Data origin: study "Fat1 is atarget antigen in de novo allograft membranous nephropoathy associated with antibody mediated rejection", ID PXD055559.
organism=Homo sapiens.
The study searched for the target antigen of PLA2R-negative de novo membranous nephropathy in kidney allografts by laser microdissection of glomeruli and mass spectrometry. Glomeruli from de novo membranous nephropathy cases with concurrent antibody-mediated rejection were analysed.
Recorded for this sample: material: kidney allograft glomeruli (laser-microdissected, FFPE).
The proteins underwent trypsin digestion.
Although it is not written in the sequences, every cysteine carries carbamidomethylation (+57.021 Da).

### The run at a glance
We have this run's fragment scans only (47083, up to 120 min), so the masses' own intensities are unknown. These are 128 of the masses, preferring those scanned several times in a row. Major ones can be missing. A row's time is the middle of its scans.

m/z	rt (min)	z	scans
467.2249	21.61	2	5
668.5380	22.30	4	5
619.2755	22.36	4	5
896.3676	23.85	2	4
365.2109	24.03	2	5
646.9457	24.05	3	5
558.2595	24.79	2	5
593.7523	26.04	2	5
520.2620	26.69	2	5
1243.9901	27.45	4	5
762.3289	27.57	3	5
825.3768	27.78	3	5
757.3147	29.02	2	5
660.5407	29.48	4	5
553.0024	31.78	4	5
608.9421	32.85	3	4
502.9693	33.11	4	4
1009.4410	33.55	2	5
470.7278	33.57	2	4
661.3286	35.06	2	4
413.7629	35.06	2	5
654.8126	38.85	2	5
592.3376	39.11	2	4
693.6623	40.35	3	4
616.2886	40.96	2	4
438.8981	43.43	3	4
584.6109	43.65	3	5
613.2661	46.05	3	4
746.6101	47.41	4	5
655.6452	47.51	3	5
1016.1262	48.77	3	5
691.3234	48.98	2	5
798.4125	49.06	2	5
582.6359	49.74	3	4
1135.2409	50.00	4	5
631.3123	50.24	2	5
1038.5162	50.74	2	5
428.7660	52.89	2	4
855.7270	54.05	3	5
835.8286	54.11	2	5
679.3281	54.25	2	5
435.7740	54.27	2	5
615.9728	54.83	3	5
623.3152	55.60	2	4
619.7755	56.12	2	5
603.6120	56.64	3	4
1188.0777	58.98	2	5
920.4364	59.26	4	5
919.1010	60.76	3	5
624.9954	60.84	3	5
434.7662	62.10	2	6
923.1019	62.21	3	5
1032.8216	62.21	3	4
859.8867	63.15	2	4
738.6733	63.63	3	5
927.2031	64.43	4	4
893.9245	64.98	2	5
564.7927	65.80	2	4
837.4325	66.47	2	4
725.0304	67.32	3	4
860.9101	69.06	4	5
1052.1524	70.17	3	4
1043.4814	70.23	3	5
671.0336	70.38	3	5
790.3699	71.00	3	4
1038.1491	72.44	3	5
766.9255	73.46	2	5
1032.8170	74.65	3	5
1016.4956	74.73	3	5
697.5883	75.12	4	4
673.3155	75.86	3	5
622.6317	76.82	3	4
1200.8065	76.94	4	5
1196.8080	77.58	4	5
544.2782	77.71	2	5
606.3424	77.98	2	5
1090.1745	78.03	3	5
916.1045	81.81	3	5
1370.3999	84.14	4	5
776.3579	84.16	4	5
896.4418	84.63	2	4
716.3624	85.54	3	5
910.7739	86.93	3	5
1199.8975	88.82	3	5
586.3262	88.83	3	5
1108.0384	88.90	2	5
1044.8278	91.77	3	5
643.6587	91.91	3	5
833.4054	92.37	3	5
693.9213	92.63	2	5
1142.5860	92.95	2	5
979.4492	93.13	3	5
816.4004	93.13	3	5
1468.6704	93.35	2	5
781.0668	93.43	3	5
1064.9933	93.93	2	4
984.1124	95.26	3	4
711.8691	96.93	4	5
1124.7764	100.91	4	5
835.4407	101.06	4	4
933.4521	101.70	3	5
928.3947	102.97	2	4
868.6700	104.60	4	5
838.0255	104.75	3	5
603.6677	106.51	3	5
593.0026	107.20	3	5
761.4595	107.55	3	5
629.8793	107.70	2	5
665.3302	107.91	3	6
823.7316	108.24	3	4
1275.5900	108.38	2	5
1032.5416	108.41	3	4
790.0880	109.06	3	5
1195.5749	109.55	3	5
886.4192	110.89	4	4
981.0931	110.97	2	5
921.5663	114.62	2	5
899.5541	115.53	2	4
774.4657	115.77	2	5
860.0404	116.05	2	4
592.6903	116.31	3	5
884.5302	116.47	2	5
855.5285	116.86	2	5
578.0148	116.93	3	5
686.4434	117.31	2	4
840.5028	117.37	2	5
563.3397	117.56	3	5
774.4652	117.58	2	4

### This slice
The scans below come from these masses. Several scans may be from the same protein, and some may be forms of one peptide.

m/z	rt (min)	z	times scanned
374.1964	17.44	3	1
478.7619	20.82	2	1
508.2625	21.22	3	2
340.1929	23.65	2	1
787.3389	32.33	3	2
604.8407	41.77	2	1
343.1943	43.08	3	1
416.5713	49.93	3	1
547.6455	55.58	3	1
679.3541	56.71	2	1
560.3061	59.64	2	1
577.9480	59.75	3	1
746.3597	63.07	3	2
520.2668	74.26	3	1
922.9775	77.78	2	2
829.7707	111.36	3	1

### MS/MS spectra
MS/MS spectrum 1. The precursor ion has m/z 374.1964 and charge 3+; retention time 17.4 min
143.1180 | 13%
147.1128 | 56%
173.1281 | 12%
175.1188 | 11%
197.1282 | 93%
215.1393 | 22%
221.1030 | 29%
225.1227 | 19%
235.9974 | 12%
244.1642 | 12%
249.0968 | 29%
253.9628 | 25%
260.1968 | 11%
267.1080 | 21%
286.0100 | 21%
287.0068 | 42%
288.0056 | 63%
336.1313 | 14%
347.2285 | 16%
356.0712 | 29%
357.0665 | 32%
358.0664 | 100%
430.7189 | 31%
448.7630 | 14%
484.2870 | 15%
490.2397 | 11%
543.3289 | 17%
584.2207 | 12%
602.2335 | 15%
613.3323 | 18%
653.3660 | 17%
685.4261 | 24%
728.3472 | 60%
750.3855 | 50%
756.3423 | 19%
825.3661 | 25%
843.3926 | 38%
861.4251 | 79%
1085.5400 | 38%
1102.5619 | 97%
Best match: ELQHEHSLK (confidence 0.99)
Protein: Protocadherin Fat 1 (FAT1, Q14517)
Assignments: 861.4251 -> y7-NH3, 147.1128 -> y1, 750.3855 -> y6, 430.7189 -> y7-H2O++, 215.1393 -> a2, 225.1227 -> b2-H2O, 756.3423 -> b6-H2O, 613.3323 -> y5, 347.2285 -> y3, 484.2870 -> y4, 490.2397 -> b4-H2O, 260.1968 -> y2

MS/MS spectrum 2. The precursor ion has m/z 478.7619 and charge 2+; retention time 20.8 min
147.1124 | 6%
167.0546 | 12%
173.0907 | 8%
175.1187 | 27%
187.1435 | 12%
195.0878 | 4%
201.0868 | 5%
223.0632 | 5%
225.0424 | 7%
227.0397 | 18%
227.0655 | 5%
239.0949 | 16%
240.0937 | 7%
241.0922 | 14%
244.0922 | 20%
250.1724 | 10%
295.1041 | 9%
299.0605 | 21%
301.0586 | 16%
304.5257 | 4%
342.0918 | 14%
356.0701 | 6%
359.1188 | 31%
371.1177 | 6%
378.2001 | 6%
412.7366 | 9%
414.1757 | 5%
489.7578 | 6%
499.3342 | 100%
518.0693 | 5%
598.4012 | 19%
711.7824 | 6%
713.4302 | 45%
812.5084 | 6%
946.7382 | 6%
Best match: DQDVPVKR (confidence 0.98)
Protein: Protocadherin Fat 1 (FAT1, Q14517)
Assignments: 499.3342 -> y4, 713.4302 -> y6, 359.1188 -> b3, 175.1187 -> y1, 244.0922 -> b2, 598.4012 -> y5, 342.0918 -> b3-NH3, 250.1724 -> y4++, 412.7366 -> y7-NH3++, 227.0655 -> b2-NH3

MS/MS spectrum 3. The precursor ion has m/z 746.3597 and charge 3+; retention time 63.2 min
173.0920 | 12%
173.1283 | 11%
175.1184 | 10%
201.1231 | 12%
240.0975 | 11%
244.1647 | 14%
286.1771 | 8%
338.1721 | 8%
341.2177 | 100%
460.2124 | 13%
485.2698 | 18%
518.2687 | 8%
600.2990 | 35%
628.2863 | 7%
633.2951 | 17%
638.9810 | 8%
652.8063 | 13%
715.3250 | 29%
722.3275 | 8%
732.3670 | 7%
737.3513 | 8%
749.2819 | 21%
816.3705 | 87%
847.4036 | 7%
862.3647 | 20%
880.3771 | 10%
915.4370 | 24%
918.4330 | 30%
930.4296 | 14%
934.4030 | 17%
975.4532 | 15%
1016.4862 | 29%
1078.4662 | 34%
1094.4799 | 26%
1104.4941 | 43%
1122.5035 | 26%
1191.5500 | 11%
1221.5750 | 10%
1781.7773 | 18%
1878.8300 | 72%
Best match: EQQDEHILEVTVTDN[+0.9840]GSPPK (confidence 0.99)
Protein: Protocadherin Fat 1 (FAT1, Q14517)
Assignments: 341.2177 -> y3, 816.3705 -> y8, 1878.8300 -> b17-H2O, 1104.4941 -> b9-H2O, 600.2990 -> y6, 1016.4862 -> y10, 715.3250 -> y7, 1122.5035 -> b9, 915.4370 -> y9, 749.2819 -> b6-H2O, 862.3647 -> b7-H2O, 485.2698 -> y5, 975.4532 -> b8-H2O, 244.1647 -> y2, 652.8063 -> b11-H2O++, 201.1231 -> internal-VT, 240.0975 -> b2-H2O, 173.1283 -> internal-VT-CO, 880.3771 -> b7, 1221.5750 -> b10

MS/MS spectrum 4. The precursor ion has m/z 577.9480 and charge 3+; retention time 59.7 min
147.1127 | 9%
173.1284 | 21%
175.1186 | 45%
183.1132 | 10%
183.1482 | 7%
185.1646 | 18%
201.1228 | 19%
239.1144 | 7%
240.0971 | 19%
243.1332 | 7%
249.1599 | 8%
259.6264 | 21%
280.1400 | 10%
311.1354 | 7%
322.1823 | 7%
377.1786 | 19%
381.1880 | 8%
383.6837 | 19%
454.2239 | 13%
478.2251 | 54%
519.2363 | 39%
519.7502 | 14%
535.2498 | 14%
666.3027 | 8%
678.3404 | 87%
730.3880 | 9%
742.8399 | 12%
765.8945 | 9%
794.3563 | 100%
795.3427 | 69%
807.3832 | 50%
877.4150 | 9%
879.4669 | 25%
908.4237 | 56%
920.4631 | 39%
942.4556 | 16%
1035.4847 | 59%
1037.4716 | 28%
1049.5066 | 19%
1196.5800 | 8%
Best match: QQAAHFELEVTTSDR (confidence 0.99)
Protein: Protocadherin Fat 1 (FAT1, Q14517)
Assignments: 794.3563 -> b7-H2O, 678.3404 -> y6, 795.3427 -> b7-NH3, 908.4237 -> b8-NH3, 478.2251 -> y4, 807.3832 -> y7, 175.1186 -> y1, 920.4631 -> y8, 1037.4716 -> b9-NH3, 259.6264 -> b5-H2O++, 173.1284 -> internal-VT-CO, 1049.5066 -> y9, 201.1228 -> internal-VT, 240.0971 -> b2-NH3, 377.1786 -> y3, 454.2239 -> b8-H2O++, 280.1400 -> internal-AAH, 183.1132 -> internal-VT-H2O, 1196.5800 -> y10, 666.3027 -> b6-NH3, 381.1880 -> b4-H2O, 239.1144 -> b2-H2O, 311.1354 -> b3-NH3, 243.1332 -> internal-EL

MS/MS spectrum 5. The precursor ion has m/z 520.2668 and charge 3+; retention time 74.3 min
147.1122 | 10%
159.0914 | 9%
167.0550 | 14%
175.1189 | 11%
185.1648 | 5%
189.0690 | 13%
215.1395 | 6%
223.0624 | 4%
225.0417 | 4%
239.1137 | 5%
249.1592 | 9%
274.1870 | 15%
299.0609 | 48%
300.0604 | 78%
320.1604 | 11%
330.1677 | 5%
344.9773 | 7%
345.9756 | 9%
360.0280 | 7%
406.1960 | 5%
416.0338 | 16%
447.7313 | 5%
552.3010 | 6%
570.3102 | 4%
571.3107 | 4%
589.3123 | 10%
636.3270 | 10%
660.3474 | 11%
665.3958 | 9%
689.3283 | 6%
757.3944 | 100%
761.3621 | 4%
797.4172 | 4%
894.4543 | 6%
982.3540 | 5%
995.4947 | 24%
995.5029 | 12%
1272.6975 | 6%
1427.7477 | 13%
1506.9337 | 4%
Best match: MGVYITHPAWEVR (confidence 0.99)
Protein: Protocadherin Fat 1 (FAT1, Q14517)
Assignments: 757.3944 -> y6, 274.1870 -> y2, 1427.7477 -> y12, 189.0690 -> b2, 995.5029 -> y8, 175.1189 -> y1, 660.3474 -> y5, 320.1604 -> internal-GVY, 589.3123 -> y4, 636.3270 -> y10++, 159.0914 -> imm. W, 894.4543 -> y7, 215.1395 -> internal-IT, 447.7313 -> y7++, 239.1137 -> internal-TH

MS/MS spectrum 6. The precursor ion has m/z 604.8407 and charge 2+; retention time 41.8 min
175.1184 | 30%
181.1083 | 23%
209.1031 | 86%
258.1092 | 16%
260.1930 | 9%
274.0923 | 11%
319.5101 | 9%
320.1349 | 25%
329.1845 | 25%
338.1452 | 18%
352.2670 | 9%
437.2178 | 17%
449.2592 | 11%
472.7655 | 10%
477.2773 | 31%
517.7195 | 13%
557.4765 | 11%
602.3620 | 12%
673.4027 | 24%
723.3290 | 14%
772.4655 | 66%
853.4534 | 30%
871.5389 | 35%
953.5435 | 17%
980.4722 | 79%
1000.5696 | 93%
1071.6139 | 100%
Best match: HAEVVASIK[+27.9949]AR (confidence 0.80); HAEVVAS[+27.9949]IKAR (confidence 0.05)
Same sequence; the site is what is uncertain.
Protein: Na(+)/H(+) exchange regulatory cofactor NHE-RF2 (NHERF2, Q15599)
Assignments for the first candidate: 1071.6139 -> y10, 1000.5696 -> y9, 209.1031 -> b2, 772.4655 -> y7, 871.5389 -> y8, 175.1184 -> y1, 320.1349 -> b3-H2O, 673.4027 -> y6, 181.1083 -> a2, 338.1452 -> b3, 437.2178 -> b4, 602.3620 -> y5

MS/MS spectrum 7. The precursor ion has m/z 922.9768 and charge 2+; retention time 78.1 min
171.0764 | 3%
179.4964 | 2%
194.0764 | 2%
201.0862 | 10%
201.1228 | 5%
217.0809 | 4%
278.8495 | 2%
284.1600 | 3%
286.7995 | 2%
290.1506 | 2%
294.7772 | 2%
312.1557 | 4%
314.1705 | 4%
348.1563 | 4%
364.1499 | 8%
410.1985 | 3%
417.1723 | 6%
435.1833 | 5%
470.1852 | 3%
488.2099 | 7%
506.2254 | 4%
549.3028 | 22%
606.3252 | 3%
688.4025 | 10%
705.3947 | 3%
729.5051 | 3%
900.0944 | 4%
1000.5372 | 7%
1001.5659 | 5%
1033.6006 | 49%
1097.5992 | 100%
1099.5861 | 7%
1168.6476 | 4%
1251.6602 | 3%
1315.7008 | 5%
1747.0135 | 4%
Best match: AEISEFAPPNTPVVM[+15.9949]VK (confidence 0.90)
Protein: Protocadherin Fat 1 (FAT1, Q14517)
Assignments: 1097.5992 -> y10, 1033.6006 -> y10-CH4SO, 549.3028 -> y10++, 688.4025 -> y6, 201.0862 -> b2, 364.1499 -> internal-SEF, 1000.5372 -> y9, 201.1228 -> internal-IS, 1315.7008 -> y12, 435.1833 -> internal-SEFA, 314.1705 -> b3, 348.1563 -> internal-EFA, 217.0809 -> internal-SE, 1168.6476 -> y11, 606.3252 -> internal-PPNTPV, 410.1985 -> internal-PPNT

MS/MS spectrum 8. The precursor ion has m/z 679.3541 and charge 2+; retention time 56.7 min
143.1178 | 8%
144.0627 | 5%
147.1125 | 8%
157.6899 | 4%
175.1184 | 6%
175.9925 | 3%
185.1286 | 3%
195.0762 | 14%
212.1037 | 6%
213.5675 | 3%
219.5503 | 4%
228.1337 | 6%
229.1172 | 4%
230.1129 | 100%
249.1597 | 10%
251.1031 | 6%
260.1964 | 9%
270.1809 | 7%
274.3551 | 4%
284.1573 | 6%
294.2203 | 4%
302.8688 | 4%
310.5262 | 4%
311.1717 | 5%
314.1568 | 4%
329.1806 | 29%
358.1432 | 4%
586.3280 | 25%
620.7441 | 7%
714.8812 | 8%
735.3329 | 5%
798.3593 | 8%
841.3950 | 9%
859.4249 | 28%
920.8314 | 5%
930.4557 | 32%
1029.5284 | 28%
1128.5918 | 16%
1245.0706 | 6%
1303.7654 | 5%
Best match: TQVVAGTN[+0.9840]YYIK (confidence 0.98)
Protein: Cystatin-A (CSTA, P01040)
Assignments: 230.1129 -> b2, 930.4557 -> y8, 329.1806 -> b3, 859.4249 -> y7, 1029.5284 -> y9, 586.3280 -> y4, 1128.5918 -> y10, 260.1964 -> y2, 147.1125 -> y1, 270.1809 -> internal-VVA, 228.1337 -> internal-QV, 212.1037 -> b2-H2O, 311.1717 -> b3-H2O

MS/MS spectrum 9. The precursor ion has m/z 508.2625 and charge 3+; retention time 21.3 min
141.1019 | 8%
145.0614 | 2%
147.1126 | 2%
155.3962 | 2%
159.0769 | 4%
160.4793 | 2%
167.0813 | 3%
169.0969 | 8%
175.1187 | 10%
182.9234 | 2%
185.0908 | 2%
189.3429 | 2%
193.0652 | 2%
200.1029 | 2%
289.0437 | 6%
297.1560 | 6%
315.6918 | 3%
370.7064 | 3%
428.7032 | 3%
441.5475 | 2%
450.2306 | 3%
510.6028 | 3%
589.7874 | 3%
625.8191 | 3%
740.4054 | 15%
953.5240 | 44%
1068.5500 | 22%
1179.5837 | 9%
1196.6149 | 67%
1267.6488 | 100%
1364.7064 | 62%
Best match: ASPAQDGRPPQTAAR (confidence 0.99)
Protein: Microtubule-associated protein tau (MAPT, P10636)
Assignments: 1267.6488 -> y12, 1196.6149 -> y11, 1364.7064 -> y13, 953.5240 -> y9, 1068.5500 -> y10, 740.4054 -> y7, 175.1187 -> y1, 1179.5837 -> y11-NH3, 141.1019 -> internal-PA-CO, 169.0969 -> internal-PA, 297.1560 -> internal-PAQ, 159.0769 -> b2, 370.7064 -> y7++, 167.0813 -> internal-SP-H2O, 625.8191 -> y12-NH3++, 200.1029 -> internal-AQ, 185.0908 -> internal-SP

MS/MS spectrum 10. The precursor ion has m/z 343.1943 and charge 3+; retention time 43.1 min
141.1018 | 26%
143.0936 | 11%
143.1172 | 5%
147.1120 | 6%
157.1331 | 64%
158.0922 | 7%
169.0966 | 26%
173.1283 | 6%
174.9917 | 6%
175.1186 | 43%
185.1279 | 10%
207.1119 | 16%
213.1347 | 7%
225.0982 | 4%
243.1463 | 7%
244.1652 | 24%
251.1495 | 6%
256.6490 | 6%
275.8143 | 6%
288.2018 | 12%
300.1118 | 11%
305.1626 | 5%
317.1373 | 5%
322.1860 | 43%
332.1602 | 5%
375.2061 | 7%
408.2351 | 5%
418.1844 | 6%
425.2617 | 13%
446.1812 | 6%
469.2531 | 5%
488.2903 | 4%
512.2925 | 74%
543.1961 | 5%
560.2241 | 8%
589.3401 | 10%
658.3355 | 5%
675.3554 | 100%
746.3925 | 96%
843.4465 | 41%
Best match: AIPAYSHLR (confidence 0.99)
Protein: Protocadherin Fat 1 (FAT1, Q14517)
Assignments: 675.3554 -> y5, 746.3925 -> y6, 512.2925 -> y4, 157.1331 -> a2, 175.1186 -> y1, 843.4465 -> y7, 141.1018 -> internal-PA-CO, 169.0966 -> internal-PA, 425.2617 -> y3, 288.2018 -> y2, 185.1279 -> b2, 158.0922 -> y1-NH3, 213.1347 -> y3++, 251.1495 -> internal-HL, 256.6490 -> y4++, 408.2351 -> y3-NH3, 332.1602 -> internal-PAY, 658.3355 -> y5-NH3, 225.0982 -> internal-SH

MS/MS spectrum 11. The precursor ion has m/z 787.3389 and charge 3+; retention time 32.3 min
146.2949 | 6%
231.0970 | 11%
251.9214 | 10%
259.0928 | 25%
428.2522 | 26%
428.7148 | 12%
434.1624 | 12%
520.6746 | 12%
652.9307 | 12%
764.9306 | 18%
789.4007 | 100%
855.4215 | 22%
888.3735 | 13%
Best match: EEVDEDRDVDESSPQDSPPSK (confidence 0.60)
Protein: Microtubule-associated protein tau (MAPT, P10636), if the peptide is right
Assignments: 428.2522 -> y4, 259.0928 -> b2, 855.4215 -> y8, 231.0970 -> a2

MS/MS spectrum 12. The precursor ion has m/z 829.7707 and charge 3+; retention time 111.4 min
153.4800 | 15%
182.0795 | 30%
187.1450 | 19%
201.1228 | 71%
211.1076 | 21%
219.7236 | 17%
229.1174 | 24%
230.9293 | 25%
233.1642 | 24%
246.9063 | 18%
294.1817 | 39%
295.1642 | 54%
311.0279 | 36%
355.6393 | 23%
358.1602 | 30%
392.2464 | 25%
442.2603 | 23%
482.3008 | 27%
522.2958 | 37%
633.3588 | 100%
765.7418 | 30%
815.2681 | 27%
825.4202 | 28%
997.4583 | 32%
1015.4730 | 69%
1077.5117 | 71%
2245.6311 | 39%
Best match: EVEVLATITLNNLNDNTPLFEK (confidence 0.60)
Protein: Protocadherin Fat 1 (FAT1, Q14517), if the peptide is right
Assignments: 633.3588 -> y5, 1077.5117 -> y9, 201.1228 -> a2, 358.1602 -> b3, 229.1174 -> b2, 211.1076 -> b2-H2O

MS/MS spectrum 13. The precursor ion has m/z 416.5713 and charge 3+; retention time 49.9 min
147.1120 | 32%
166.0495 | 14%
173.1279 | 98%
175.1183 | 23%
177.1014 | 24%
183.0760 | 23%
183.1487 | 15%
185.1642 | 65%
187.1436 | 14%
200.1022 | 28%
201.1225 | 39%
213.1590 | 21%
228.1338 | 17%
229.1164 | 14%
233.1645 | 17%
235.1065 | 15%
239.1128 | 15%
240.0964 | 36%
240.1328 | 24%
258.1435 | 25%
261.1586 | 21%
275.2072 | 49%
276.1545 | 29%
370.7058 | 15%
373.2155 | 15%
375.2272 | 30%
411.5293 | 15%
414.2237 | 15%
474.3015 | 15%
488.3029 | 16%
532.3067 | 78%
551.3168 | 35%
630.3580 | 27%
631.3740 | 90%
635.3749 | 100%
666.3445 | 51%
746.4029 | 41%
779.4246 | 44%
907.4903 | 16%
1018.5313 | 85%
Best match: IVQQLDFEKK (confidence 0.99)
Protein: Protocadherin Fat 1 (FAT1, Q14517)
Assignments: 185.1642 -> a2, 666.3445 -> y5, 275.2072 -> y2, 779.4246 -> y6, 551.3168 -> y4, 147.1120 -> y1, 213.1590 -> b2, 907.4903 -> y7

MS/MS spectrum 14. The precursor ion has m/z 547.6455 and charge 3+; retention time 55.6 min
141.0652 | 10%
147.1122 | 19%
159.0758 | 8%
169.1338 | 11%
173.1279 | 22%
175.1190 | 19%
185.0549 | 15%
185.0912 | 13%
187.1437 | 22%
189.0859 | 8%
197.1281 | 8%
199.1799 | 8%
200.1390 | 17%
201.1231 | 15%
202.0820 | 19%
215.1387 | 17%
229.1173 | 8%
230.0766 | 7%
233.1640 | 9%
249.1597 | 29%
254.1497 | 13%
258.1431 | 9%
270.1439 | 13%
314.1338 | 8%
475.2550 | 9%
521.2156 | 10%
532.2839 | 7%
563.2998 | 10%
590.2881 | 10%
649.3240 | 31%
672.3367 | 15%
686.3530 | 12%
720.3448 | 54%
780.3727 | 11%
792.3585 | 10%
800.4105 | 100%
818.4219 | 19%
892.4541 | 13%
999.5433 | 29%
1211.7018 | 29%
Best match: GTGTIIVAKPLDAEQK (confidence 0.90)
Protein: Protocadherin Fat 1 (FAT1, Q14517)
Assignments: 800.4105 -> y7, 999.5433 -> y9, 1211.7018 -> y11, 147.1122 -> y1, 141.0652 -> b2-H2O, 475.2550 -> y4, 258.1431 -> y2-NH3, 159.0758 -> b2

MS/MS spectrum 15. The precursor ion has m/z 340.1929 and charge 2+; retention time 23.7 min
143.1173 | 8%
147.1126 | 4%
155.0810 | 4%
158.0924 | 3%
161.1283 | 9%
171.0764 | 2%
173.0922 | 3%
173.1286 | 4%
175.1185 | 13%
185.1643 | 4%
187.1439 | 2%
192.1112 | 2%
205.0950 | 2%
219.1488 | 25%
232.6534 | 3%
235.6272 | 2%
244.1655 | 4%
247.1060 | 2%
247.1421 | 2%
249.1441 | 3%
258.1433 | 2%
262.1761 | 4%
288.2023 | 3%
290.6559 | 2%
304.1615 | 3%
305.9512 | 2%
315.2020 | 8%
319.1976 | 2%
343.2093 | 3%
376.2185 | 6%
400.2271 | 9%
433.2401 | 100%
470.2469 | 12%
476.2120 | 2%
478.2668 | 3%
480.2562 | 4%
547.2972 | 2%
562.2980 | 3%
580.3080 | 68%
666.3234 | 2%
Best match: VFGASAK (confidence 0.98)
Protein: Glycogenin-1 (GYG1, P46976)
Assignments: 433.2401 -> y5, 580.3080 -> y6, 219.1488 -> a2, 376.2185 -> y4, 147.1126 -> y1, 562.2980 -> y6-H2O, 304.1615 -> b3, 247.1421 -> b2, 290.6559 -> y6++, 205.0950 -> internal-FG

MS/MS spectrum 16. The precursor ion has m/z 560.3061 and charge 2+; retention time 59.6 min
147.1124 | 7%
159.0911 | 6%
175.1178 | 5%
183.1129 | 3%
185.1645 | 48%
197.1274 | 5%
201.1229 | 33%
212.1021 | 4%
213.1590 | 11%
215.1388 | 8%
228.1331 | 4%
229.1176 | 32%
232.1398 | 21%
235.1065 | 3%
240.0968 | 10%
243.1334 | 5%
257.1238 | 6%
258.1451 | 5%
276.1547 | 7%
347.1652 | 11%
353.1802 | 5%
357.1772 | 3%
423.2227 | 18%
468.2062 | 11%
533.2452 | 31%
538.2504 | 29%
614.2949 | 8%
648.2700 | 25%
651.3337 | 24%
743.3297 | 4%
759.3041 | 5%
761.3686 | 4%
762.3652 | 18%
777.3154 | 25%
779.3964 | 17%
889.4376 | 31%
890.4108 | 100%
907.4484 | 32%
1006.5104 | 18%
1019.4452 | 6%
Against scan 13, the neutral mass is about 128.09 Da lighter. The peaks in common include that scan's b2 and y1. Moved by the same mass: scan 13's y4 to 423.2227 (y3 here), y5 to 538.2504 (y4 here), y6 to 651.3337 (y5 here), y7 to 779.3964 (y6 here).
Best match: IVQQLDFEK (confidence 0.99)
Protein: Protocadherin Fat 1 (FAT1, Q14517)
Assignments: 185.1645 -> a2, 201.1229 -> internal-LD-CO, 907.4484 -> y7, 229.1176 -> internal-LD, 889.4376 -> y7-H2O, 538.2504 -> y4, 651.3337 -> y5, 1006.5104 -> y8, 423.2227 -> y3, 762.3652 -> y6-NH3, 779.3964 -> y6, 213.1590 -> b2, 147.1124 -> y1, 276.1547 -> y2, 257.1238 -> internal-QQ, 258.1451 -> y2-H2O, 228.1331 -> internal-VQ, 357.1772 -> internal-QLD

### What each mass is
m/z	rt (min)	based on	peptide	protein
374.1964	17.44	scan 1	ELQHEHSLK	FAT1
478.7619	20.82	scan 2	DQDVPVKR	FAT1
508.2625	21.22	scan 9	ASPAQDGRPPQTAAR	MAPT
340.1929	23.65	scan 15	VFGASAK	GYG1
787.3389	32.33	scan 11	EEVDEDRDVDESSPQDSPPSK (uncertain)	MAPT, if the peptide is right
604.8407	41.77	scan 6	HAEVVASIK[+27.9949]AR (site uncertain)	NHERF2
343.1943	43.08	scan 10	AIPAYSHLR	FAT1
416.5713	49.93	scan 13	IVQQLDFEKK	FAT1
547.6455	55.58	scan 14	GTGTIIVAKPLDAEQK	FAT1
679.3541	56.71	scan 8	TQVVAGTN[+0.9840]YYIK	CSTA
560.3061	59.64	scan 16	IVQQLDFEK	FAT1
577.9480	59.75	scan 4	QQAAHFELEVTTSDR	FAT1
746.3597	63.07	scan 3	EQQDEHILEVTVTDN[+0.9840]GSPPK	FAT1
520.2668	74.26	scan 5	MGVYITHPAWEVR	FAT1
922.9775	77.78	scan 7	AEISEFAPPNTPVVM[+15.9949]VK	FAT1
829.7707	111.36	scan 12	EVEVLATITLNNLNDNTPLFEK (uncertain)	FAT1, if the peptide is right

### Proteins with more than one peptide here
- Scans 1, 2, 3, 4, 5, 7, 10, 13, 14 and 16: 10 peptides of Protocadherin Fat 1 (FAT1, Q14517). These scans cover residues 59-71, 374-399, 429-443, 886-894, 985-994, 1206-1225, 1407-1422 and 1536-1543 of its 4588 residues. Scan 12 may belong here too.